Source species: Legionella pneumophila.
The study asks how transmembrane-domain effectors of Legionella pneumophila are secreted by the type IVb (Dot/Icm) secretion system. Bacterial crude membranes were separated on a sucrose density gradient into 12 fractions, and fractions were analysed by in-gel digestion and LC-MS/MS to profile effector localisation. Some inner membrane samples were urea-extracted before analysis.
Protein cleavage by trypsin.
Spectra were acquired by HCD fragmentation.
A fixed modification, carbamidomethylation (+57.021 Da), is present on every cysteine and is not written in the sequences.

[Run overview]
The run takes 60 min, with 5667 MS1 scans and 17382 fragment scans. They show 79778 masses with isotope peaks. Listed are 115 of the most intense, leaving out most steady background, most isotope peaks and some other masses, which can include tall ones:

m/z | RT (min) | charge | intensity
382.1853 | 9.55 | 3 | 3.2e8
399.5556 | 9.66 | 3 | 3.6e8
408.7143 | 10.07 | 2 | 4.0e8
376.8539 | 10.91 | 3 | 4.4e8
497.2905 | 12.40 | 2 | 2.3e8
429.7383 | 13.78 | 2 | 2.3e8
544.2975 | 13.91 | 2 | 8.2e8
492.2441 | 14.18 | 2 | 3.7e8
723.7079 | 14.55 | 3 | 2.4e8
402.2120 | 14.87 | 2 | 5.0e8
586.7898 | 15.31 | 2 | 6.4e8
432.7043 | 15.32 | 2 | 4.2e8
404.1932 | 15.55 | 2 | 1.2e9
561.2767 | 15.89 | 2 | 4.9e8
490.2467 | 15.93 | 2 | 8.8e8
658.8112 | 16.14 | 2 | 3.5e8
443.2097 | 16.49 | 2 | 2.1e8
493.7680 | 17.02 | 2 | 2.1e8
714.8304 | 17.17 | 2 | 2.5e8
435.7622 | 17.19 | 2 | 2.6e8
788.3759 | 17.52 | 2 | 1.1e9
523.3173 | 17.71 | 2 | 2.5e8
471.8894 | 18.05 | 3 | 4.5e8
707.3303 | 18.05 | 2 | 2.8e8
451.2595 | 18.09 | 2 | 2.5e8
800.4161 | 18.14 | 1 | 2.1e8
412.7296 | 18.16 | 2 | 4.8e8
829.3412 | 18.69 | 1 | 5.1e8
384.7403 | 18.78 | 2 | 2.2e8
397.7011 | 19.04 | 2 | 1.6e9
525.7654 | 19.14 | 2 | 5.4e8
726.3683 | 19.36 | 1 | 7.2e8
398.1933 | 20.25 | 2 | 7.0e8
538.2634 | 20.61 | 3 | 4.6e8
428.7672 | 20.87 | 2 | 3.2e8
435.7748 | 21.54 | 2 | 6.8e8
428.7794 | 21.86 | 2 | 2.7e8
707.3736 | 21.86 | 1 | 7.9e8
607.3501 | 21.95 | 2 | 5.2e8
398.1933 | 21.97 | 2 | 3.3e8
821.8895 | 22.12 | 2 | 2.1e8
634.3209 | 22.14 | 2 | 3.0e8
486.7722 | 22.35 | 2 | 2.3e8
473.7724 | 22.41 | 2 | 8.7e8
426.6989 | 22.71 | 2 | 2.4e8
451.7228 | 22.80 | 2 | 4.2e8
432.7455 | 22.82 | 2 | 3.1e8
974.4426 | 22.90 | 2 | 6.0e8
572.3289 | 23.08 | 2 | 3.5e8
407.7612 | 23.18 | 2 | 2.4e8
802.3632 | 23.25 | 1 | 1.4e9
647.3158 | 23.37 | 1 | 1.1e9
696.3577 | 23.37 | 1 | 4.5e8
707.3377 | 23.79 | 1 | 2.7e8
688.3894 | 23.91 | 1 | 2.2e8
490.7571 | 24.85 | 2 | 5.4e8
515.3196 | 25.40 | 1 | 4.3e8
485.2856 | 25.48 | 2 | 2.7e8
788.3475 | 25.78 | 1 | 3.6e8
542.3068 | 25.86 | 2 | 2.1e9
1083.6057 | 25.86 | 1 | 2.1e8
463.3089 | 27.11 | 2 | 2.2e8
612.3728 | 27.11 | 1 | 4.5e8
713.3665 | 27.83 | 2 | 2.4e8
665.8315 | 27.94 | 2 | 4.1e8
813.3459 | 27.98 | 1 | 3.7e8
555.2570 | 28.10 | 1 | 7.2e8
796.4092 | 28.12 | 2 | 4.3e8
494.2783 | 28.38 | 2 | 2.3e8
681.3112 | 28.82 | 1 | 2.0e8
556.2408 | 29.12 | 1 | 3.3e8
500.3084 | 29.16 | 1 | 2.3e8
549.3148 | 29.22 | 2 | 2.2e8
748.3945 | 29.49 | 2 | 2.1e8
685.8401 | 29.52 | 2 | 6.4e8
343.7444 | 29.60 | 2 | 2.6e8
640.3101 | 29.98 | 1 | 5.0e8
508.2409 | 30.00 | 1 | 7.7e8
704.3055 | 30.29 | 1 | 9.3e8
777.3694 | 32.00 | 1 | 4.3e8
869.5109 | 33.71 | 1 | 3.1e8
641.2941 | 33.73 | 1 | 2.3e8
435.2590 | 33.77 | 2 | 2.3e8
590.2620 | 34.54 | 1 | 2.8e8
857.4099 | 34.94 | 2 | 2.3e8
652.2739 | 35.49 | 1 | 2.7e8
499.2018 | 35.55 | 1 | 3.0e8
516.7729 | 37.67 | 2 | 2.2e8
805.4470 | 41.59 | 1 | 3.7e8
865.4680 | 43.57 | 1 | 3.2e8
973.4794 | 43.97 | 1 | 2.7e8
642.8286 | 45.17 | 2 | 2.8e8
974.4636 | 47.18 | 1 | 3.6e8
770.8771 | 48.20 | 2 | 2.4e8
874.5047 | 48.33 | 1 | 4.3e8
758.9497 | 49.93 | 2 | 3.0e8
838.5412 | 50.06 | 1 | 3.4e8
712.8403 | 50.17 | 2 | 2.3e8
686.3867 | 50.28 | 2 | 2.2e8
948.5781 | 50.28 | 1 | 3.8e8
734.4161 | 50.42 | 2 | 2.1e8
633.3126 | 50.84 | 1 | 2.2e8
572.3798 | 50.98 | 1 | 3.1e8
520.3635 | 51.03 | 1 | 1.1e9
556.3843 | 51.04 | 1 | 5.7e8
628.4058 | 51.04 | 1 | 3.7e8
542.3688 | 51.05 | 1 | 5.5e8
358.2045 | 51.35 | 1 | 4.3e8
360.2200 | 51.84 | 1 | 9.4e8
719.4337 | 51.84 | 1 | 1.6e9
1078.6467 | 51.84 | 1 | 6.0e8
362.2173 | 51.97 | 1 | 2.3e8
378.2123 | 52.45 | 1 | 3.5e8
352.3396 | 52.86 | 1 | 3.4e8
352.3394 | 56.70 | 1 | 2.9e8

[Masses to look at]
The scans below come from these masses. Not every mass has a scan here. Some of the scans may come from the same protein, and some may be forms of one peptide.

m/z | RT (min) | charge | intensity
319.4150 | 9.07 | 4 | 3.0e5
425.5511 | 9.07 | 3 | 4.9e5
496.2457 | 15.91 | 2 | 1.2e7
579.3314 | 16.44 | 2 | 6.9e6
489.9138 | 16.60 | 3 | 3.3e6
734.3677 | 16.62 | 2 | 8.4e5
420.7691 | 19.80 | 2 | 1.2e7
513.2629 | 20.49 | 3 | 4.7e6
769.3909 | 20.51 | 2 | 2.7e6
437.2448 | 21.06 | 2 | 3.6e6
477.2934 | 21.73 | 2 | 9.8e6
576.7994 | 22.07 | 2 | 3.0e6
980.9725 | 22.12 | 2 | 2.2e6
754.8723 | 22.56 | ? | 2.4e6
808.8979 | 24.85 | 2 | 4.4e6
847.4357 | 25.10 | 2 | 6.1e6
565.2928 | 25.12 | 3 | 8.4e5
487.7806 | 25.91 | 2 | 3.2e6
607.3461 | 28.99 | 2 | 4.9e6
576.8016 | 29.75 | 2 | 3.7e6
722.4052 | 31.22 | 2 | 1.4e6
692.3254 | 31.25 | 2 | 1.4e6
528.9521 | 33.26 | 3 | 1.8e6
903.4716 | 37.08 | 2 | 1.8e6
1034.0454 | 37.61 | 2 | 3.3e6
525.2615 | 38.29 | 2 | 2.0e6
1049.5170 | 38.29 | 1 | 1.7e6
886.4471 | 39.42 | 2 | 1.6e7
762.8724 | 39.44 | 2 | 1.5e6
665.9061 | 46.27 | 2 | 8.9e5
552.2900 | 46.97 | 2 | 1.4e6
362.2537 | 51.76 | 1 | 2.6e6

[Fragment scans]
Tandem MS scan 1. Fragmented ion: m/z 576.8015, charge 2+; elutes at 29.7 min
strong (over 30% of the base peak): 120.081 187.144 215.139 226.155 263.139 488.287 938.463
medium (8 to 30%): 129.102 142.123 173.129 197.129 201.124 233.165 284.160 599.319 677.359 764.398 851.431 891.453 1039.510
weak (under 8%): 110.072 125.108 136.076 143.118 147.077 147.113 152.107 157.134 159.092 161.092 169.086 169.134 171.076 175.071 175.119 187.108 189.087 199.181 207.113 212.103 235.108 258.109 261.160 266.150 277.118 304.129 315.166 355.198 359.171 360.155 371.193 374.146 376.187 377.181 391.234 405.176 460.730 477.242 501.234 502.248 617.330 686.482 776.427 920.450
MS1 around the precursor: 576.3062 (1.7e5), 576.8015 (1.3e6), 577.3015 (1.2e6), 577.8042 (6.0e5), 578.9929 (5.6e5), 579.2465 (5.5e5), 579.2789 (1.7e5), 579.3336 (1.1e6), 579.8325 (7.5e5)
Fragment annotation: y(2)+ +PF (263.139) | y(3)+ +K (391.234) | y(4)+ +P (488.287) | y(5)+ +E (617.330) | y(6)+ +F (764.398) | y(7)+ +S (851.431) | y(8)+ +S (938.463) | y(9)+ +T (1039.510) | b(2)+ +IT (215.139) | y(5)-H2O+ (599.319) | y(8)-H2O+ (920.450) | y(8)-H2O++ (460.730) | b(2)-H2O+ (197.129) | b(3)-H2O+ (284.160) | b(4)-H2O+ (371.193) | a(2)+ (187.144) | internal SS-CO (147.077) | internal TS-CO (161.092) | internal TS-H2O (171.076) | internal SS (175.071) | internal TS (189.087) | internal SF-CO (207.113) | internal PK (226.155) | internal SF (235.108) | internal FE (277.118) | internal EPK (355.198) | imm(F) (120.081)
Possible identities: {"ITSSFEPKPF": "very high"}
Protein: Alpha-2-macroglobulin (JBJ86_02540, A0AAN5T038)

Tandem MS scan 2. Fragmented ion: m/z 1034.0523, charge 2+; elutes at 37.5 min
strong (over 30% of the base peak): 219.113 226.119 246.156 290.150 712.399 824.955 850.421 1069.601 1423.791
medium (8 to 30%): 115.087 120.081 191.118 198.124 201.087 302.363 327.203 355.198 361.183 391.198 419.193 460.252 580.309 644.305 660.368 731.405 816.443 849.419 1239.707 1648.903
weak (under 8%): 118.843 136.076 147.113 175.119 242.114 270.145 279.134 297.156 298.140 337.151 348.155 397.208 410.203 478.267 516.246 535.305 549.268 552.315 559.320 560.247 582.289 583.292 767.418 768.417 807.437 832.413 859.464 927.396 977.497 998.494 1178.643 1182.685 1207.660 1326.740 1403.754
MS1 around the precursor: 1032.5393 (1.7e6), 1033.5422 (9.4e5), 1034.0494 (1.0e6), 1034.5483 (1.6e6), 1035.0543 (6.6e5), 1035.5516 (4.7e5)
Fragment annotation: y(1)+ +R (175.119) | y(2)+ +A (246.156) | y(3)+ +D (361.183) | y(4)+ +V (460.252) | y(5)+ +V (559.320) | y(6)+ +T (660.368) | y(7)+ +A (731.405) | y(8)+ +Q (859.464) | y(10)+ +PL (1069.601) | y(10)++ (535.305) | y(11)+ +L (1182.685) | y(12)+ +G (1239.707) | y(13)+ +S (1326.740) | y(14)+ +P (1423.791) | y(14)++ (712.399) | y(16)+ +PQ (1648.903) | y(16)++ (824.955) | b(2)+ +AF (219.113) | b(3)+ +A (290.150) | b(4)+ +E (419.193) | b(5)+ +P (516.246) | b(6)+ +Q (644.305) | b(10)+ (998.494) | y(15)-H2O++ (767.418) | y(16)-NH3++ (816.443) | a(2)+ (191.118) | a(4)+ (391.198) | internal PQ-CO (198.124) | internal AE (201.087) | internal PQ (226.119) | internal PSG (242.114) | internal AEP (298.140) | internal FAE (348.155) | internal PSGL (355.198) | internal PQPS (410.203) | internal PQPSGL (580.309) | imm(F) (120.081)
Possible identities: {"AFAEPQPSGLPLQATVVDAR": "very high"}
Protein: Alpha-2-macroglobulin (JBJ86_02540, A0AAN5T038)

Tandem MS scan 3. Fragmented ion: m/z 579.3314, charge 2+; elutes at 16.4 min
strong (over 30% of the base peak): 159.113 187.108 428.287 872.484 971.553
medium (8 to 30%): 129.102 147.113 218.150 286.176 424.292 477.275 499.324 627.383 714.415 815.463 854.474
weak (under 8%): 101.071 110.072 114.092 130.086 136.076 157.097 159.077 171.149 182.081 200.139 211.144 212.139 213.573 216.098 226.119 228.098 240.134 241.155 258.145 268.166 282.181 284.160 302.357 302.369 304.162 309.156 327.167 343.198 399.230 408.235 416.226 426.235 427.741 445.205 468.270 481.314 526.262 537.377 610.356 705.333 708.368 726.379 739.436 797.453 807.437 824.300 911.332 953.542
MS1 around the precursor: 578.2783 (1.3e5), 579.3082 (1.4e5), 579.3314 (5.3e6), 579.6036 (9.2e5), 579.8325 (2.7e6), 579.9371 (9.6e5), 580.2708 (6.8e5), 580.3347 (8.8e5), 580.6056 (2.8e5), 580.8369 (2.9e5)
Fragment annotation: y(1)+ +K (147.113) | y(2)+ +A (218.150) | y(4)+ +PL (428.287) | y(5)+ +A (499.324) | y(6)+ +Q (627.383) | y(7)+ +S (714.415) | y(8)+ +T (815.463) | y(8)++ (408.235) | y(9)+ +G (872.484) | y(10)+ +V (971.553) | b(2)+ +SV (187.108) | b(3)+ +V (286.176) | b(4)+ +G (343.198) | y(1)-H2O+ (129.102) | y(1)-NH3+ (130.086) | y(2)-H2O+ (200.139) | y(6)-NH3+ (610.356) | y(8)-H2O+ (797.453) | y(8)-H2O++ (399.230) | y(9)-H2O+ (854.474) | y(9)-H2O++ (427.741) | y(10)-H2O+ (953.542) | y(10)-H2O++ (477.275) | b(3)-H2O+ (268.166) | b(5)-H2O+ (426.235) | a(2)+ (159.113) | internal VG (157.097) | internal GT (159.077) | internal PL (211.144) | internal SQ (216.098) | internal VGT-H2O (240.134) | internal VGT (258.145) | internal APL (282.181) | imm(Q) (101.071)
Possible identities: {"SVVGTSQAPLAK": "very high"}
Protein: Alpha-2-macroglobulin (JBJ86_02540, A0AAN5T038)

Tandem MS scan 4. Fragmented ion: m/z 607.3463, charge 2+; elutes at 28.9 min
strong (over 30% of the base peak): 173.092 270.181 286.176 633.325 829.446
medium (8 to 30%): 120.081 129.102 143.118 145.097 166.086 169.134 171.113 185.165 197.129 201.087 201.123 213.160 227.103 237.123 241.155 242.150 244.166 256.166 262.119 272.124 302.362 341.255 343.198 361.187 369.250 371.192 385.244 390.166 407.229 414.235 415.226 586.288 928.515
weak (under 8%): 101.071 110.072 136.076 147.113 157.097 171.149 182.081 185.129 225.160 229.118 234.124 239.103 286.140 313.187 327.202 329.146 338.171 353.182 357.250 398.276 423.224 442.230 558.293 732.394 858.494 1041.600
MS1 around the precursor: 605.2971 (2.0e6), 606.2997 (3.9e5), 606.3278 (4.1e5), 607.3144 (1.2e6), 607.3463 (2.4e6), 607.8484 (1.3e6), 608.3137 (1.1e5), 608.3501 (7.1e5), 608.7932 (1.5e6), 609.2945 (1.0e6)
Fragment annotation: y(1)+ +K (147.113) | y(2)+ +P (244.166) | y(3)+ +Y (407.229) | y(5)+ +PE (633.325) | y(6)+ +V (732.394) | y(7)+ +P (829.446) | y(7)++ (415.226) | y(8)+ +V (928.515) | y(9)+ +I (1041.600) | b(2)+ +TA (173.092) | b(3)+ +I (286.176) | b(4)+ +V (385.244) | y(1)-H2O+ (129.102) | a(2)+ (145.097) | a(4)+ (357.250) | internal VP-CO (169.134) | internal AI (185.129) | internal IV-CO (185.165) | internal VP (197.129) | internal IV (213.160) | internal PE (227.103) | internal PEY (390.166) | internal PVPE (423.224) | internal PVPEY (586.288) | imm(Y) (136.076)
Possible identities: {"TAIVPVPEYPK": "very high"}
Protein: Alpha-2-macroglobulin (JBJ86_02540, A0AAN5T038)

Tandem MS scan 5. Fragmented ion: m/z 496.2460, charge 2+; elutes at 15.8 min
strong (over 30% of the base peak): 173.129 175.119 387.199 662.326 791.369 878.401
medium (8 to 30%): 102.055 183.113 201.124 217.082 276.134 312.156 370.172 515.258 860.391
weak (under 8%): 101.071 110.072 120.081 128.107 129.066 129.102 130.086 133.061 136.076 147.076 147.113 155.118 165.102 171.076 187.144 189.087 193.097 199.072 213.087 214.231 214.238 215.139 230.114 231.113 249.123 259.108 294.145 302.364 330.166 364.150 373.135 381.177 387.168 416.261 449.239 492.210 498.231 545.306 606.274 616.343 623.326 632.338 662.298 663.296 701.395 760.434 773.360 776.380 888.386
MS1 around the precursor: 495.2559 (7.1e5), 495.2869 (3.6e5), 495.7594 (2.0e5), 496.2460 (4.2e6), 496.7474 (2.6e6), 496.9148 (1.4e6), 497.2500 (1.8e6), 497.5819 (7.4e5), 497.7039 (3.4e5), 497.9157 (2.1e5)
Fragment annotation: y(1)+ +R (175.119) | y(3)+ +PD (387.199) | y(4)+ +Q (515.258) | y(5)+ +F (662.326) | y(6)+ +E (791.369) | y(7)+ +S (878.401) | b(2)+ +IS (201.124) | b(3)+ +E (330.166) | y(3)-NH3+ (370.172) | y(4)-NH3+ (498.231) | y(6)-H2O+ (773.360) | y(7)-H2O+ (860.391) | b(2)-H2O+ (183.113) | b(3)-H2O+ (312.156) | a(2)+ (173.129) | internal SE-CO (189.087) | internal SE-H2O (199.072) | internal PD (213.087) | internal SE (217.082) | internal FQ (276.134) | internal SEF (364.150) | internal SEFQ (492.210) | imm(Q) (101.071) | imm(E) (102.055) | imm(F) (120.081)
Possible identities: {"ISEFQPDR": "very high"}
Protein: Alpha-2-macroglobulin (JBJ86_02540, A0AAN5T038)

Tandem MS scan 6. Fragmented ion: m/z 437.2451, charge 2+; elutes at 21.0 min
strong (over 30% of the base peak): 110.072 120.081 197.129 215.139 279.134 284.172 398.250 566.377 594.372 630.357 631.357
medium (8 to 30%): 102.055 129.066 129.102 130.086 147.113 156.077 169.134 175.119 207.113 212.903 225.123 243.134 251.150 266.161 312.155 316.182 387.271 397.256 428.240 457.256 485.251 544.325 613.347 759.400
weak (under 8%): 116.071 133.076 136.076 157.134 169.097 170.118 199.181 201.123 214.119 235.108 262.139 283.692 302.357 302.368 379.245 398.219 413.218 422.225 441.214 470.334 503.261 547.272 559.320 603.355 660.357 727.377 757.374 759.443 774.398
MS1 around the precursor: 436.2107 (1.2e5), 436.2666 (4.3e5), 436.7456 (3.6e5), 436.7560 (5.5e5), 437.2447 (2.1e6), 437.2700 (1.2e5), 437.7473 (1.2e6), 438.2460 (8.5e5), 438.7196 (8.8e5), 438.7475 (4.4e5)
Fragment annotation: y(1)+ +K (147.113) | y(2)+ +H (284.172) | y(3)+ +L (397.256) | y(4)+ +F (544.325) | y(5)+ +S (631.357) | y(5)++ (316.182) | b(2)+ +EI (243.134) | b(6)+ (727.377) | y(1)-H2O+ (129.102) | y(1)-NH3+ (130.086) | y(2)-H2O+ (266.161) | y(3)-H2O+ (379.245) | y(5)-H2O+ (613.347) | b(2)-H2O+ (225.123) | b(3)-H2O+ (312.155) | a(1)+ (102.055) | a(2)+ (215.139) | parent-H2O++ (428.240) | internal IS (201.123) | internal SF-CO (207.113) | internal SF (235.108) | internal LH (251.150) | internal FLH (398.219) | internal SFLH (485.251) | imm(H) (110.072) | imm(F) (120.081)
Possible identities: {"EISFLHK": "high"}
Protein: Alpha-2-macroglobulin (JBJ86_02540, A0AAN5T038)

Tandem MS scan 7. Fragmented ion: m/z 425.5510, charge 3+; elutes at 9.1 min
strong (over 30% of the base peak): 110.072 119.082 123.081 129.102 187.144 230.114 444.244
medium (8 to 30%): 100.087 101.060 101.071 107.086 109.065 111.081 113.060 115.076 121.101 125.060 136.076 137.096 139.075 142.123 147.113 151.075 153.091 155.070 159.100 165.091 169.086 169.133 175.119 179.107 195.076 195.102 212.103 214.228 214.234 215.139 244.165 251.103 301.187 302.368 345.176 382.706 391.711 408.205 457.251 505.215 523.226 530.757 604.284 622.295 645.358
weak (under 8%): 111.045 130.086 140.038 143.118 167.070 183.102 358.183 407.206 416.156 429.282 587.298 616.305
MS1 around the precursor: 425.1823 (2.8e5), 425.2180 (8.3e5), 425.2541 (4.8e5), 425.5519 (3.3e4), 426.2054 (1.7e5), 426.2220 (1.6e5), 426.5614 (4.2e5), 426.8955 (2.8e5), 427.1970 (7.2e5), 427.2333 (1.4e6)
Fragment annotation: y(1)+ +K (147.113) | y(3)+ +PG (301.187) | y(4)+ +K (429.282) | y(6)+ +TD (645.358) | y(7)++ +H (391.711) | y(9)++ +DY (530.757) | y(10)++ +I (587.298) | b(2)+ +TI (215.139) | y(1)-H2O+ (129.102) | y(1)-NH3+ (130.086) | y(7)-H2O++ (382.706) | a(2)+ (187.144) | internal TDK (345.176) | internal DYH (416.156) | imm(H) (110.072) | imm(Y) (136.076)
Possible identities: {"TIDYHTDKPGK": "high"}
Protein: Alpha-2-macroglobulin (JBJ86_02540, A0AAN5T038)

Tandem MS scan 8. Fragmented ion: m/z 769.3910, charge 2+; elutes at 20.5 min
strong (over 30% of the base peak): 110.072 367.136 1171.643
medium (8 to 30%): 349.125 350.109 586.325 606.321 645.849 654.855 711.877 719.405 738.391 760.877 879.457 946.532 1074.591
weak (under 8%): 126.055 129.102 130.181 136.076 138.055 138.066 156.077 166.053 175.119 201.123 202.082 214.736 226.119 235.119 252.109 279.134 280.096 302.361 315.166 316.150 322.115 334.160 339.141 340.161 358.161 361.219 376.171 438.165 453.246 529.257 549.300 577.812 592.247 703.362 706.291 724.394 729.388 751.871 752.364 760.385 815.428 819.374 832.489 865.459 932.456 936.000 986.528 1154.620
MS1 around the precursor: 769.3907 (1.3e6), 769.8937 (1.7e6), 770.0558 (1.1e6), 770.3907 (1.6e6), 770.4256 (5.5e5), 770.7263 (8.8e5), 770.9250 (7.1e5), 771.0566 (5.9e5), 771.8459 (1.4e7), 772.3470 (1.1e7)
Fragment annotation: y(1)+ +R (175.119) | y(3)+ +SV (361.219) | y(5)+ +ST (549.300) | y(6)+ +G (606.321) | y(7)+ +L (719.405) | y(8)+ +L (832.489) | y(9)+ +N (946.532) | y(10)+ +Q (1074.591) | y(11)+ +P (1171.643) | y(11)++ (586.325) | y(12)++ +H (654.855) | y(13)++ +N (711.877) | b(3)+ +DNH (367.136) | b(5)+ +PQ (592.247) | b(6)+ +N (706.291) | b(7)+ +L (819.374) | b(8)+ +L (932.456) | y(11)-NH3+ (1154.620) | y(11)-NH3++ (577.812) | y(12)-H2O++ (645.849) | y(13)-NH3++ (703.362) | b(3)-H2O+ (349.125) | b(3)-NH3+ (350.109) | a(2)+ (202.082) | a(3)+ (339.141) | parent-H2O++ (760.385) | parent-NH3++ (760.877) | internal PQ (226.119) | internal HP (235.119) | internal NH (252.109) | internal PQN (340.161) | internal PQNL (453.246) | imm(H) (110.072)
Possible identities: {"DNHPQNLLGSTSVR": "very high"}
Protein: Alpha-2-macroglobulin (JBJ86_02540, A0AAN5T038)

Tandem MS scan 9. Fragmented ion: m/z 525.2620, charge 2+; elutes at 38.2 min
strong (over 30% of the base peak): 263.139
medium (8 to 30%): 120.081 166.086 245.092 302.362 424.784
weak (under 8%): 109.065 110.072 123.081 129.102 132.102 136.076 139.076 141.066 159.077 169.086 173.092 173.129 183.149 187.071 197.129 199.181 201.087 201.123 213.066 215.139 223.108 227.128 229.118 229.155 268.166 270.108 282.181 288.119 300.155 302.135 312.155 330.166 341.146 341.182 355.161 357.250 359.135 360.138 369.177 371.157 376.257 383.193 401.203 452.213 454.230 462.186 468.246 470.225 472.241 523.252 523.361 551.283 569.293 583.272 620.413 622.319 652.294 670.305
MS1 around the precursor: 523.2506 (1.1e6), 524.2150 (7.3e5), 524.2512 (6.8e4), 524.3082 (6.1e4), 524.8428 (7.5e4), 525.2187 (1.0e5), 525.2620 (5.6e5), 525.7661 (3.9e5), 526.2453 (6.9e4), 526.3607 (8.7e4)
Fragment annotation: y(1)+ +F (166.086) | y(2)+ +P (263.139) | b(2)+ +AD (187.071) | b(3)+ +L (300.155) | b(4)+ +T (401.203) | b(5)+ +A (472.241) | b(4)-H2O+ (383.193) | b(5)-H2O+ (454.230) | b(6)-H2O+ (583.272) | b(7)-H2O+ (670.305) | a(2)+ (159.077) | internal TA (173.092) | internal VP (197.129) | internal AE (201.087) | internal DL-CO (201.123) | internal LT (215.139) | internal DL (229.118) | internal AES-H2O (270.108) | internal AES (288.119) | internal TAE (302.135) | internal DLT-H2O (312.155) | internal DLT (330.166) | imm(F) (120.081)
Possible identities: {"ADLTAESVPF": "very high"}
Protein: Alpha-2-macroglobulin (JBJ86_02540, A0AAN5T038)

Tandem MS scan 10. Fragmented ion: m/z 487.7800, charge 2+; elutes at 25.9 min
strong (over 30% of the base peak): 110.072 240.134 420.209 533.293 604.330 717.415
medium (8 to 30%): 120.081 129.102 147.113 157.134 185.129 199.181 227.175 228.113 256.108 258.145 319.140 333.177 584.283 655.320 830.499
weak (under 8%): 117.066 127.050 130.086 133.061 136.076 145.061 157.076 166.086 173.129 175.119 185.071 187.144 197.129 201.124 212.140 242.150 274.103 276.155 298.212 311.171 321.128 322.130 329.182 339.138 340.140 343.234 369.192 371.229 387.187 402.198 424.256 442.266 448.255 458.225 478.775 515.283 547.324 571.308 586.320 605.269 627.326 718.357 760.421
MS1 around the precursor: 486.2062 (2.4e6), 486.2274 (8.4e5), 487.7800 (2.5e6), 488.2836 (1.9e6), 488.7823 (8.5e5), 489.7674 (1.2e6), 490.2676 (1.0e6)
Fragment annotation: y(1)+ +K (147.113) | y(2)+ +E (276.155) | y(3)+ +G (333.177) | y(4)+ +S (420.209) | y(5)+ +L (533.293) | y(6)+ +A (604.330) | y(7)+ +L (717.415) | y(8)+ +L (830.499) | b(2)+ +GS (145.061) | b(3)+ +L (258.145) | b(4)+ +L (371.229) | b(5)+ +A (442.266) | y(1)-H2O+ (129.102) | y(1)-NH3+ (130.086) | y(4)-H2O+ (402.198) | y(5)-H2O+ (515.283) | y(6)-H2O+ (586.320) | b(2)-H2O+ (127.050) | b(3)-H2O+ (240.134) | b(5)-H2O+ (424.256) | a(2)+ (117.066) | a(4)+ (343.234) | parent-H2O++ (478.775) | internal LA-CO (157.134) | internal SL-CO (173.129) | internal LA (185.129) | internal LL-CO (199.181) | internal SL (201.124) | internal LL (227.175) | internal SGE (274.103) | internal LLA (298.212) | internal ALSG (329.182) | internal LSGE (387.187)
Possible identities: {"GSLLALSGEK": "very high"}
Protein: Alpha-2-macroglobulin (JBJ86_02540, A0AAN5T038)

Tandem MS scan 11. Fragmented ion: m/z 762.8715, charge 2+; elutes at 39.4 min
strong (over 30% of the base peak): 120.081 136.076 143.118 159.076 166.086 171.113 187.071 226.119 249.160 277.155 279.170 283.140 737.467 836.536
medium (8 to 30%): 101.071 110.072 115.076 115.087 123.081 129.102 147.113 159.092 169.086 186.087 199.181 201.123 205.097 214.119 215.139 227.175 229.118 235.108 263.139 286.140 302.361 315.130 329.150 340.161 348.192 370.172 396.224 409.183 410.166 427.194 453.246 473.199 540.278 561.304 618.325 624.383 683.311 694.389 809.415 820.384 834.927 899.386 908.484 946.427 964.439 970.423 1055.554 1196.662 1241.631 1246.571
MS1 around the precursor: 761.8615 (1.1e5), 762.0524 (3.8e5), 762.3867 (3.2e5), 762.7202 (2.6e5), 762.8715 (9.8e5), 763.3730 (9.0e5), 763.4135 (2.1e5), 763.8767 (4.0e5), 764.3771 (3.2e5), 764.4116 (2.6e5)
Fragment annotation: y(1)+ +F (166.086) | y(2)+ +L (279.170) | y(5)+ +PQG (561.304) | y(6)+ +G (618.325) | b(2)+ +YL (277.155) | b(3)+ +A (348.192) | b(8)+ (820.384) | b(10)+ +SG (964.439) | b(13)+ +PQG (1246.571) | b(10)-H2O+ (946.427) | a(2)+ (249.160) | internal GPQ (283.140) | internal EAN (315.130) | internal GPQG (340.161) | internal SGPQ (370.172) | internal PQGL (396.224) | imm(Q) (101.071) | imm(F) (120.081) | imm(Y) (136.076)
Possible identities: {"YLASEANASGPQGLF": "very high"}
Protein: Alpha-2-macroglobulin (JBJ86_02540, A0AAN5T038)

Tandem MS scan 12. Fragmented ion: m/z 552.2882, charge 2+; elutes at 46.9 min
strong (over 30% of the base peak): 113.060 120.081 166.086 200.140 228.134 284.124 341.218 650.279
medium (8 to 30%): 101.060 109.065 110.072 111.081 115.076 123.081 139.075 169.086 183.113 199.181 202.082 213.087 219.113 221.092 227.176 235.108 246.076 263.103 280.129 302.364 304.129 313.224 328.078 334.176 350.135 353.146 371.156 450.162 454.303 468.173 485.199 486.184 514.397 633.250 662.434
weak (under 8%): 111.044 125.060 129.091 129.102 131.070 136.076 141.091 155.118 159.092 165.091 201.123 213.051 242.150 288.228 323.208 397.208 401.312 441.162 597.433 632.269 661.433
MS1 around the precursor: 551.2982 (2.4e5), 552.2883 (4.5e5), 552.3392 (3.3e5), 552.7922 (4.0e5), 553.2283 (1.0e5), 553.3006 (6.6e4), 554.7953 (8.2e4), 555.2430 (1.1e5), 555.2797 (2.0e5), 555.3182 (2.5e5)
Fragment annotation: y(1)+ +F (166.086) | y(2)+ +N (280.129) | y(6)+ (650.279) | b(2)+ +NL (228.134) | b(3)+ +L (341.218) | b(4)+ +I (454.303) | y(2)-NH3+ (263.103) | y(3)-NH3+ (350.135) | y(6)-H2O+ (632.269) | y(6)-NH3+ (633.250) | b(3)-H2O+ (323.208) | a(2)+ (200.140) | a(3)+ (313.224) | internal LL-CO (199.181) | internal SN (202.082) | internal PD (213.087) | internal LL (227.176) | internal PDA (284.124) | internal PDAS (371.156) | internal IPDA (397.208) | internal PDASN (485.199) | imm(F) (120.081)
Possible identities: {"NLLIPDASNF": "high"}
Protein: Alpha-2-macroglobulin (JBJ86_02540, A0AAN5T038)

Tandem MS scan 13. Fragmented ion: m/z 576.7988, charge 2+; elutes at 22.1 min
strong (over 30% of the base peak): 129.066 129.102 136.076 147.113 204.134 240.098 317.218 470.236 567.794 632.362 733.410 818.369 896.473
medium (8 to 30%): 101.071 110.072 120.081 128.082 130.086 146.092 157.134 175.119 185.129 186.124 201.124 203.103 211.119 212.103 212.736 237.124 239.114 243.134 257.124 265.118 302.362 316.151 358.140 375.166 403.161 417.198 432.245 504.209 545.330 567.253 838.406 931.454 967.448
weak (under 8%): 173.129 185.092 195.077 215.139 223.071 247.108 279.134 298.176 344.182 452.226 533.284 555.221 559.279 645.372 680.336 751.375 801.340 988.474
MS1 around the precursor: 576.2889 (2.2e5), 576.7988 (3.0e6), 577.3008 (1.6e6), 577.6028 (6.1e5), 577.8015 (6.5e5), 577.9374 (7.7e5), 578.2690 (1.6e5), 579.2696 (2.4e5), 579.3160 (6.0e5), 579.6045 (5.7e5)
Fragment annotation: y(1)+ +K (147.113) | y(2)+ +G (204.134) | y(3)+ +L (317.218) | y(4)+ +D (432.245) | y(5)+ +L (545.330) | y(6)+ +S (632.362) | y(7)+ +T (733.410) | y(8)+ +Y (896.473) | b(2)+ +QQ (257.124) | y(1)-H2O+ (129.102) | y(1)-NH3+ (130.086) | y(2)-H2O+ (186.124) | b(2)-H2O+ (239.114) | b(2)-NH3+ (240.098) | b(3)-NH3+ (403.161) | b(4)-NH3+ (504.209) | b(7)-H2O+ (818.369) | b(8)-H2O+ (931.454) | b(9)-H2O+ (988.474) | a(1)+ (101.071) | parent-H2O++ (567.794) | internal SL-CO (173.129) | internal SL (201.124) | internal YT-CO (237.124) | internal YT-H2O (247.108) | internal YT (265.118) | internal SLD (316.151) | internal TSLD (417.198) | imm(Y) (136.076)
Possible identities: {"QQYTSLDLGK": "very high"}
Protein: Alpha-2-macroglobulin (JBJ86_02540, A0AAN5T038)

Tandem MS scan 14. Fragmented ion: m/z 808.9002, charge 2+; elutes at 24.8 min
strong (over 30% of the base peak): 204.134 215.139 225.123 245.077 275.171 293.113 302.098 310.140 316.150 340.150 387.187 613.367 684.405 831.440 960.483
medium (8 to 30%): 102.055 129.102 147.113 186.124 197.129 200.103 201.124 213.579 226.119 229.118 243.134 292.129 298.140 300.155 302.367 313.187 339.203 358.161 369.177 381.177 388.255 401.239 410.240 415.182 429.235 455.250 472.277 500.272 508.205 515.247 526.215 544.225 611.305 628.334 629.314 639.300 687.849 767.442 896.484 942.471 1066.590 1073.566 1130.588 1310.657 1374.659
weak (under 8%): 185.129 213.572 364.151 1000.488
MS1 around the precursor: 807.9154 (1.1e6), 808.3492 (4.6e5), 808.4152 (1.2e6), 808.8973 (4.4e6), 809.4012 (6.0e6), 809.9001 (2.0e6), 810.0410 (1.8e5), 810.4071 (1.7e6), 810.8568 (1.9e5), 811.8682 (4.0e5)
Fragment annotation: y(1)+ +K (147.113) | y(2)+ +G (204.134) | y(3)+ +A (275.171) | y(4)+ +I (388.255) | y(6)+ +PQ (613.367) | y(7)+ +A (684.405) | y(8)+ +M[+15.9949] (831.440) | y(9)+ +E (960.483) | y(10)+ +I (1073.566) | y(11)+ +G (1130.588) | y(13)+ +DE (1374.659) | b(2)+ +EI (243.134) | b(3)+ +D (358.161) | b(5)+ +EG (544.225) | y(1)-H2O+ (129.102) | y(2)-H2O+ (186.124) | y(8)-CH4SO+ (767.442) | y(9)-CH4SO+ (896.484) | y(9)-H2O+ (942.471) | y(11)-CH4SO+ (1066.590) | y(13)-CH4SO+ (1310.657) | b(2)-H2O+ (225.123) | b(3)-H2O+ (340.150) | b(5)-H2O+ (526.215) | b(6)-H2O+ (639.300) | a(1)+ (102.055) | a(2)+ (215.139) | internal IA (185.129) | internal ID-CO (201.124) | internal PQ (226.119) | internal ID (229.118) | internal DE (245.077) | internal EGI (300.155) | internal DEG (302.098) | internal QIA (313.187) | internal PQI (339.203) | internal APQI (410.240) | internal IDEG (415.182)
Possible identities: {"EIDEGIEM[+15.9949]APQIAGK": "very high"}
Protein: Alpha-2-macroglobulin (JBJ86_02540, A0AAN5T038)

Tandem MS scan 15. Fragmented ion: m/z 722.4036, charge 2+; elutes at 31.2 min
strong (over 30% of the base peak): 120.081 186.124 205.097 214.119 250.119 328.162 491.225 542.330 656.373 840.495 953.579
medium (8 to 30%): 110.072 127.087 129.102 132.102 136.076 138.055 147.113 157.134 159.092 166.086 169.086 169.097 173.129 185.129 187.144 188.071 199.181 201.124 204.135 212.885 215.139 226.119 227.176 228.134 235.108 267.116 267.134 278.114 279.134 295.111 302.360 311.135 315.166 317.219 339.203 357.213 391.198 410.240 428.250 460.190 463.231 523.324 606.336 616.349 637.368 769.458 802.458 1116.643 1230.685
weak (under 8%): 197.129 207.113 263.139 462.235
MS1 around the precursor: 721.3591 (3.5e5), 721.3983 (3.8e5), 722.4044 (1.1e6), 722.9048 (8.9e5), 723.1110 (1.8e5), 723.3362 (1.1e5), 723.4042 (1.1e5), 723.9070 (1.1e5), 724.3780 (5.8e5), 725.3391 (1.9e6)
Fragment annotation: y(1)+ +K (147.113) | y(2)+ +G (204.135) | y(3)+ +L (317.219) | y(5)+ +PQ (542.330) | y(6)+ +N (656.373) | y(7)+ +I (769.458) | y(8)+ +A (840.495) | y(9)+ +I (953.579) | y(10)+ +Y (1116.643) | y(11)+ +N (1230.685) | b(2)+ +NV (214.119) | b(3)+ +N (328.162) | b(4)+ +Y (491.225) | y(1)-H2O+ (129.102) | y(4)-NH3+ (428.250) | b(3)-NH3+ (311.135) | a(2)+ (186.124) | a(4)+ (463.231) | internal IA-CO (157.134) | internal IA (185.129) | internal PQ (226.119) | internal IN (228.134) | internal NY-CO (250.119) | internal NY (278.114) | internal PQL (339.203) | internal NYI (391.198) | internal NYIA (462.235) | imm(Y) (136.076)
Possible identities: {"NVNYIAINPQLGK": "very high"}
Protein: Alpha-2-macroglobulin (JBJ86_02540, A0AAN5T038)

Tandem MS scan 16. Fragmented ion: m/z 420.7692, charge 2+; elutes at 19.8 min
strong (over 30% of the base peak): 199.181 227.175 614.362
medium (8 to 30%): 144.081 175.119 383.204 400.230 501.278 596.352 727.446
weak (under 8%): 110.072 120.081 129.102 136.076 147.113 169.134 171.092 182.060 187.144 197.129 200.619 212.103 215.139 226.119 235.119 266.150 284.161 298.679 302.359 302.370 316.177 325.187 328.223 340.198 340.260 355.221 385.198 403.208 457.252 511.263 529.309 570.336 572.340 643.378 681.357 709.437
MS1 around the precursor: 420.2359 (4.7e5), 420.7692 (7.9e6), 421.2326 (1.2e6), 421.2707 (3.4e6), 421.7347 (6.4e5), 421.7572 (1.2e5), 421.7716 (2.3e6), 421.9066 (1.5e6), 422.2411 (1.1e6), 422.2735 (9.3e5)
Fragment annotation: y(1)+ +R (175.119) | y(3)+ +PQ (400.230) | y(4)+ +T (501.278) | y(5)+ +L (614.362) | y(6)+ +L (727.446) | b(2)+ +IL (227.175) | b(3)+ +L (340.260) | y(3)-NH3+ (383.204) | y(5)-H2O+ (596.352) | y(5)-H2O++ (298.679) | y(6)-H2O+ (709.437) | y(6)-H2O++ (355.221) | a(2)+ (199.181) | internal LT-CO (187.144) | internal LT-H2O (197.129) | internal LT (215.139) | internal PQ (226.119) | internal LLT (328.223)
Possible identities: {"ILLTPQR": "very high"}
Protein: Alpha-2-macroglobulin (JBJ86_02540, A0AAN5T038)

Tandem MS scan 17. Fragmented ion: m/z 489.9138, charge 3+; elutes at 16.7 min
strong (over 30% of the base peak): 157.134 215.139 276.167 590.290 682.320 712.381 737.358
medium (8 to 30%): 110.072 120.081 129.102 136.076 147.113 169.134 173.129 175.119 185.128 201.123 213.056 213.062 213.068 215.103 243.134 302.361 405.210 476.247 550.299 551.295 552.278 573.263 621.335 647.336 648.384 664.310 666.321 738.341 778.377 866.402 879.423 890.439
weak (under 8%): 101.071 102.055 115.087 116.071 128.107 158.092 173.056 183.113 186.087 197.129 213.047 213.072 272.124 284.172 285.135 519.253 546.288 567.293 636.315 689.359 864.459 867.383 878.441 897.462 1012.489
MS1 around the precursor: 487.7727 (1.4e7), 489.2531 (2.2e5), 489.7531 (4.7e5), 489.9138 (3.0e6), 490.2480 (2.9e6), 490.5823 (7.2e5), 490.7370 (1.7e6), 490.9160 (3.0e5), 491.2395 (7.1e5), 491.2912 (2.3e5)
Fragment annotation: y(1)+ +R (175.119) | y(3)+ +ET (405.210) | y(4)+ +A (476.247) | y(5)+ +N (590.290) | y(6)+ +V (689.359) | b(4)+ (567.293) | b(5)+ +D (682.320) | b(7)+ +PV (878.441) | y(1)-NH3+ (158.092) | y(5)-NH3+ (573.263) | b(5)-H2O+ (664.310) | imm(Q) (101.071) | imm(E) (102.055) | imm(F) (120.081) | imm(Y) (136.076)
Possible identities: {"KFYQDPVNAETR": "very high"}
Protein: Alpha-2-macroglobulin (JBJ86_02540, A0AAN5T038)

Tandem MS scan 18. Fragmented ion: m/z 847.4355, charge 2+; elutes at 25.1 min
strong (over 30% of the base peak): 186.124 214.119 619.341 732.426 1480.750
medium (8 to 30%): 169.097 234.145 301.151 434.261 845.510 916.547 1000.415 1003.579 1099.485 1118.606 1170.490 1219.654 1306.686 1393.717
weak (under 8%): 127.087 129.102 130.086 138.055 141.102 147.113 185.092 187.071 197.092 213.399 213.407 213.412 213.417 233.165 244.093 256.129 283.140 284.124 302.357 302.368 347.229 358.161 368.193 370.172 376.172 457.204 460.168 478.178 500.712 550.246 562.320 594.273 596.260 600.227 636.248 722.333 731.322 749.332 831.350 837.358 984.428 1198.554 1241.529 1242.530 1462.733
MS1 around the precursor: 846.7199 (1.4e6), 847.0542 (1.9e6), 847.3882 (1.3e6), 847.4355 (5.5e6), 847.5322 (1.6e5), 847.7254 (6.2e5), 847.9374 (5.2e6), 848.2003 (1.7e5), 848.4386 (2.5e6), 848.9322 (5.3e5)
Fragment annotation: y(1)+ +K (147.113) | y(2)+ +S (234.145) | y(3)+ +I (347.229) | y(4)+ +S (434.261) | y(5)+ +Q (562.320) | y(6)+ +G (619.341) | y(7)+ +L (732.426) | y(8)+ +I (845.510) | y(9)+ +A (916.547) | y(10)+ +S (1003.579) | y(11)+ +D (1118.606) | y(12)+ +T (1219.654) | y(13)+ +S (1306.686) | y(14)+ +S (1393.717) | y(15)+ +S (1480.750) | b(2)+ +NV (214.119) | b(3)+ +S (301.151) | y(1)-H2O+ (129.102) | y(1)-NH3+ (130.086) | y(15)-H2O+ (1462.733) | b(2)-NH3+ (197.092) | b(3)-H2O+ (283.140) | b(3)-NH3+ (284.124) | b(4)-H2O+ (370.172) | b(5)-H2O+ (457.204) | b(9)-H2O+ (831.350) | a(2)+ (186.124)
Possible identities: {"NVSSSTDSAILGQSISK": "very high"}
Protein: Alpha-2-macroglobulin (JBJ86_02540, A0AAN5T038)

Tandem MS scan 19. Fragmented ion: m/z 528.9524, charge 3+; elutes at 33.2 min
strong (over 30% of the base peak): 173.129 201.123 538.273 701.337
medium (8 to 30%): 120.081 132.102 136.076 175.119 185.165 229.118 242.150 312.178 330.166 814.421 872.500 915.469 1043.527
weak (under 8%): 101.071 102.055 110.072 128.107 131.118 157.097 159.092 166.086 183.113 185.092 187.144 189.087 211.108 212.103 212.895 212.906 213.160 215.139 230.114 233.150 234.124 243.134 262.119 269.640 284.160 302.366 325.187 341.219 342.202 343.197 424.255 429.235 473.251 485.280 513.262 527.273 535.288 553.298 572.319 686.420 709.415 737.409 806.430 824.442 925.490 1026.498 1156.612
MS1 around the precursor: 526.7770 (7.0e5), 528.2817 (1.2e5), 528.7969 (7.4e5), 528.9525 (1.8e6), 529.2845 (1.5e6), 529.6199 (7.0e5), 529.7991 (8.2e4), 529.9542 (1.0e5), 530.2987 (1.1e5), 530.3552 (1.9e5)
Fragment annotation: y(1)+ +R (175.119) | y(2)+ +H (312.178) | y(4)+ +PE (538.273) | y(4)++ (269.640) | y(5)+ +Y (701.337) | y(6)+ +L (814.421) | y(7)+ +T (915.469) | y(8)+ +Q (1043.527) | y(9)+ +I (1156.612) | b(2)+ +SL (201.123) | b(3)+ +E (330.166) | b(4)+ +V (429.235) | y(8)-NH3+ (1026.498) | y(8)-H2O++ (513.262) | b(2)-H2O+ (183.113) | a(2)+ (173.129) | internal VI-CO (185.165) | internal TL-CO (187.144) | internal EV-H2O (211.108) | internal QT-H2O (212.103) | internal VI (213.160) | internal TL (215.139) | internal EV (229.118) | internal QT (230.114) | internal IQ (242.150) | internal LE (243.134) | internal IQT-H2O (325.187) | internal VIQ (341.219) | internal LEV (342.202) | internal IQT (343.197) | imm(Q) (101.071) | imm(E) (102.055) | imm(H) (110.072) | imm(Y) (136.076)
Possible identities: {"SLEVIQTLYPEHR": "very high"}
Protein: Alpha-2-macroglobulin (JBJ86_02540, A0AAN5T038)

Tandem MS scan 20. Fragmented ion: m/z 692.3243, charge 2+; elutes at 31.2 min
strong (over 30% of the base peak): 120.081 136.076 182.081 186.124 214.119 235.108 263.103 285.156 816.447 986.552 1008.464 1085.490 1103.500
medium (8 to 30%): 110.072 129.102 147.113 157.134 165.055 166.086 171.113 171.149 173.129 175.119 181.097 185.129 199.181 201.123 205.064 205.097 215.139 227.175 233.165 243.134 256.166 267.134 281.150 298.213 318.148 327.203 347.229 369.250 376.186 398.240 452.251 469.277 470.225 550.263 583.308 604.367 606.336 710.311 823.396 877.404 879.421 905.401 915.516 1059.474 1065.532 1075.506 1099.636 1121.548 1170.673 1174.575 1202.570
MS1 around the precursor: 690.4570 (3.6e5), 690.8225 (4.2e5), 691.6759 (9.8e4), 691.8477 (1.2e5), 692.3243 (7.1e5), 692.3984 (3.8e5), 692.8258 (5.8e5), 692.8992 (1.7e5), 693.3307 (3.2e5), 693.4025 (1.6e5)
Fragment annotation: y(1)+ +Y (182.081) | y(2)+ +V (281.150) | y(7)+ (879.421) | y(8)+ +E (1008.464) | y(9)+ +I (1121.548) | b(2)+ +DF (263.103) | b(3)+ +I (376.186) | b(7)+ (905.401) | b(9)+ +PT (1103.500) | b(10)+ +V (1202.570) | b(9)-H2O+ (1085.490) | a(2)+ (235.108) | a(7)+ (877.404) | a(9)+ (1075.506) | a(10)+ (1174.575) | imm(F) (120.081) | imm(Y) (136.076)
Possible identities: {"DFIEDREPTVY": "very high"}
Protein: Alpha-2-macroglobulin (JBJ86_02540, A0AAN5T038)

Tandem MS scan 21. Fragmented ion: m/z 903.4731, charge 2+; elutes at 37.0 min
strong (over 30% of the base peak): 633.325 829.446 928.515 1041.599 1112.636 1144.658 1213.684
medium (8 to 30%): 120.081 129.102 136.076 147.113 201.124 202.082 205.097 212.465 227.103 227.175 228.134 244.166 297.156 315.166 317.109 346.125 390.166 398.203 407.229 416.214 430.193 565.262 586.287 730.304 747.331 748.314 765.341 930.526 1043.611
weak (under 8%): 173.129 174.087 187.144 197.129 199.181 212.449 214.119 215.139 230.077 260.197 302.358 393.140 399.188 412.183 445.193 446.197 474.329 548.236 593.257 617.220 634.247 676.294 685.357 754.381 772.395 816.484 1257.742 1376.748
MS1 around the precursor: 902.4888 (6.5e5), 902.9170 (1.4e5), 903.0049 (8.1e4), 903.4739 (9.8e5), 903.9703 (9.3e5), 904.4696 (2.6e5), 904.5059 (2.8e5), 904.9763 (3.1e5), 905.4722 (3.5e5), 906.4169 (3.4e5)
Relative to scan 4, the neutral mass is about 592.25 Da heavier. Recurring here: that scan's y(1)+, y(2)+, y(3)+, y(5)+, y(7)+, y(8)+ and y(9)+. Shifted by that mass: scan 4's b(2)+ to 765.341 (b(7)+ here).
Fragment annotation: y(1)+ +K (147.113) | y(2)+ +P (244.166) | y(3)+ +Y (407.229) | y(5)+ +PE (633.325) | y(7)+ +PV (829.446) | y(8)+ +V (928.515) | y(9)+ +I (1041.599) | y(10)+ +A (1112.636) | y(11)+ +T (1213.684) | y(12)+ +Y (1376.748) | b(2)+ +LS (201.124) | b(3)+ +N (315.166) | b(4)+ +D (430.193) | b(5)+ +Y (593.257) | b(7)+ +TA (765.341) | y(1)-H2O+ (129.102) | b(3)-H2O+ (297.156) | b(4)-H2O+ (412.183) | b(6)-H2O+ (676.294) | b(7)-H2O+ (747.331) | b(7)-NH3+ (748.314) | a(2)+ (173.129) | a(5)+ (565.262) | internal SN-CO (174.087) | internal VP (197.129) | internal SN (202.082) | internal PE (227.103) | internal ND (230.077) | internal SND (317.109) | internal PEY (390.166) | internal NDY (393.140) | internal PVPEY (586.287) | imm(Y) (136.076)
Possible identities: {"LSNDYTAIVPVPEYPK": "very high"}
Protein: Alpha-2-macroglobulin (JBJ86_02540, A0AAN5T038)

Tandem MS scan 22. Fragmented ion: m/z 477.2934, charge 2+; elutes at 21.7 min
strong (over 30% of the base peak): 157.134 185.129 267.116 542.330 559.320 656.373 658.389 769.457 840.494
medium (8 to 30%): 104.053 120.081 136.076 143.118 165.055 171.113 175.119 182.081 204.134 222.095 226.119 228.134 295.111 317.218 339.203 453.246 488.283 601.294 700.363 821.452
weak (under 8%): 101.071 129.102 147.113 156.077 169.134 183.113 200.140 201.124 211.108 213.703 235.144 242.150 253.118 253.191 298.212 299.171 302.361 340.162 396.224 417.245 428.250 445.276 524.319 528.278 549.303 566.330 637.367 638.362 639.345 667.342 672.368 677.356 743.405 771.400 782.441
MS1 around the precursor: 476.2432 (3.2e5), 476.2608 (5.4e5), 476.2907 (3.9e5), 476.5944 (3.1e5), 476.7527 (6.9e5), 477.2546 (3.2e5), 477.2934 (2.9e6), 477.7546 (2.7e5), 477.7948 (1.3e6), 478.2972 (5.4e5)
Relative to scan 15, this peptide measures about 490.22 Da lighter. The peaks in common include scan 15's y(1)+, y(2)+, y(3)+, y(5)+, y(6)+, y(7)+ and y(8)+.
Fragment annotation: y(1)+ +K (147.113) | y(2)+ +G (204.134) | y(3)+ +L (317.218) | y(4)+ +Q (445.276) | y(5)+ +P (542.330) | y(6)+ +N (656.373) | y(7)+ +I (769.457) | y(8)+ +A (840.494) | b(2)+ +IA (185.129) | b(3)+ +I (298.212) | b(6)+ +NPQ (637.367) | y(1)-H2O+ (129.102) | y(4)-NH3+ (428.250) | y(6)-NH3+ (639.345) | a(2)+ (157.134) | internal LG-CO (143.118) | internal LG (171.113) | internal IN-CO (200.140) | internal PQ (226.119) | internal IN (228.134) | internal QL (242.150) | internal AIN (299.171) | internal PQL (339.203) | internal NPQ (340.162) | internal AINP (396.224) | internal INPQ (453.246) | imm(Q) (101.071)
Possible identities: {"IAINPQLGK": "very high"}
Protein: Alpha-2-macroglobulin (JBJ86_02540, A0AAN5T038)

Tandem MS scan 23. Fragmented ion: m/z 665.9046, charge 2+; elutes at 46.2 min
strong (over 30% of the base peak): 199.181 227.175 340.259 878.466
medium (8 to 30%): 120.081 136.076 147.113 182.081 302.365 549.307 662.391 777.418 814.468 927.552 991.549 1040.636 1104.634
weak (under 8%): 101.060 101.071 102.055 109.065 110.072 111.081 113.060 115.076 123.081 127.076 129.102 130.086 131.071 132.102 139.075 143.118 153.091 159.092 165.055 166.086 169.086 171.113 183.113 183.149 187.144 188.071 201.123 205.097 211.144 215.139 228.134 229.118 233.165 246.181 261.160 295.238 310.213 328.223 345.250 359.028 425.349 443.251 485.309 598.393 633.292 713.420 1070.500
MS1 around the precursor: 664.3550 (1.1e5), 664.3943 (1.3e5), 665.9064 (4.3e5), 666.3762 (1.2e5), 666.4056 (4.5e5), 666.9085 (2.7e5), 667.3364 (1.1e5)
Fragment annotation: y(1)+ +K (147.113) | y(2)+ +V (246.181) | y(3)+ +V (345.250) | y(5)+ +GM[+15.9949] (549.307) | y(6)+ +L (662.391) | y(7)+ +D (777.418) | y(8)+ +T (878.466) | y(9)+ +I (991.549) | y(10)+ +L (1104.634) | b(2)+ +LI (227.175) | b(3)+ +L (340.259) | y(1)-H2O+ (129.102) | y(1)-NH3+ (130.086) | y(3)-NH3+ (328.223) | y(5)-CH4SO+ (485.309) | y(6)-CH4SO+ (598.393) | y(7)-CH4SO+ (713.420) | y(8)-CH4SO+ (814.468) | y(9)-CH4SO+ (927.552) | y(10)-CH4SO+ (1040.636) | a(2)+ (199.181) | internal LG-CO (143.118) | internal LG (171.113) | internal IT-CO (187.144) | internal DL-CO (201.123) | internal IT (215.139) | internal DL (229.118) | internal LITD (443.251)
Possible identities: {"LILITDLGM[+15.9949]VVK": "very high"}
Protein: Alpha-2-macroglobulin (JBJ86_02540, A0AAN5T038)

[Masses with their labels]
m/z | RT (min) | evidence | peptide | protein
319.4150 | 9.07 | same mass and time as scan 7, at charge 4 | TIDYHTDKPGK | Alpha-2-macroglobulin (A0AAN5T038)
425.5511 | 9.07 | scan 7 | TIDYHTDKPGK | Alpha-2-macroglobulin (A0AAN5T038)
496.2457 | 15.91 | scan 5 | ISEFQPDR | Alpha-2-macroglobulin (A0AAN5T038)
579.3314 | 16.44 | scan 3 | SVVGTSQAPLAK | Alpha-2-macroglobulin (A0AAN5T038)
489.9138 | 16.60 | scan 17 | KFYQDPVNAETR | Alpha-2-macroglobulin (A0AAN5T038)
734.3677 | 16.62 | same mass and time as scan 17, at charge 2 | KFYQDPVNAETR | Alpha-2-macroglobulin (A0AAN5T038)
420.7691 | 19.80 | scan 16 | ILLTPQR | Alpha-2-macroglobulin (A0AAN5T038)
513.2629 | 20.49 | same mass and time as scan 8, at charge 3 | DNHPQNLLGSTSVR | Alpha-2-macroglobulin (A0AAN5T038)
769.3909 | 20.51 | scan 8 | DNHPQNLLGSTSVR | Alpha-2-macroglobulin (A0AAN5T038)
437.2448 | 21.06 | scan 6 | EISFLHK | Alpha-2-macroglobulin (A0AAN5T038)
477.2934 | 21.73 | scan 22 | IAINPQLGK | Alpha-2-macroglobulin (A0AAN5T038)
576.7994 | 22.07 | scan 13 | QQYTSLDLGK | Alpha-2-macroglobulin (A0AAN5T038)
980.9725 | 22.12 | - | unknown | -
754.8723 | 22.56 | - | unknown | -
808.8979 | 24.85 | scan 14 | EIDEGIEM[+15.9949]APQIAGK | Alpha-2-macroglobulin (A0AAN5T038)
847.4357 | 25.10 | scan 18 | NVSSSTDSAILGQSISK | Alpha-2-macroglobulin (A0AAN5T038)
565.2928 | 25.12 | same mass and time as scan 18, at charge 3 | NVSSSTDSAILGQSISK | Alpha-2-macroglobulin (A0AAN5T038)
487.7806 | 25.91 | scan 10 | GSLLALSGEK | Alpha-2-macroglobulin (A0AAN5T038)
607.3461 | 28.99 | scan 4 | TAIVPVPEYPK | Alpha-2-macroglobulin (A0AAN5T038)
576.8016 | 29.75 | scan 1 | ITSSFEPKPF | Alpha-2-macroglobulin (A0AAN5T038)
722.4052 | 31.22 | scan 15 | NVNYIAINPQLGK | Alpha-2-macroglobulin (A0AAN5T038)
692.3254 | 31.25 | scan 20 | DFIEDREPTVY | Alpha-2-macroglobulin (A0AAN5T038)
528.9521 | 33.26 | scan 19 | SLEVIQTLYPEHR | Alpha-2-macroglobulin (A0AAN5T038)
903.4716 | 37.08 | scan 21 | LSNDYTAIVPVPEYPK | Alpha-2-macroglobulin (A0AAN5T038)
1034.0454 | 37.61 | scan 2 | AFAEPQPSGLPLQATVVDAR | Alpha-2-macroglobulin (A0AAN5T038)
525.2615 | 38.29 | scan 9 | ADLTAESVPF | Alpha-2-macroglobulin (A0AAN5T038)
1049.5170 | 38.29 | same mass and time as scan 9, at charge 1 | ADLTAESVPF | Alpha-2-macroglobulin (A0AAN5T038)
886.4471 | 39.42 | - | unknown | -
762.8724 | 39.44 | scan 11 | YLASEANASGPQGLF | Alpha-2-macroglobulin (A0AAN5T038)
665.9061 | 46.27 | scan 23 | LILITDLGM[+15.9949]VVK | Alpha-2-macroglobulin (A0AAN5T038)
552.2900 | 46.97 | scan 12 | NLLIPDASNF | Alpha-2-macroglobulin (A0AAN5T038)
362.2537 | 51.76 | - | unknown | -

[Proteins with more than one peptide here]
- Scans 1, 2, 3, 4, 5, 6, 7, 8, 9, 10, 11, 12, 13, 14, 15, 16, 17, 18, 19, 20, 21, 22 and 23: 23 peptides of Alpha-2-macroglobulin (JBJ86_02540, A0AAN5T038). These scans cover residues 122-136, 194-205, 238-247, 281-307, 429-461, 529-553, 575-586, 639-649, 715-734, 775-796, 799-808, 840-846, 950-962, 1042-1053, 1173-1183 and 1435-1447 of its 1921 residues.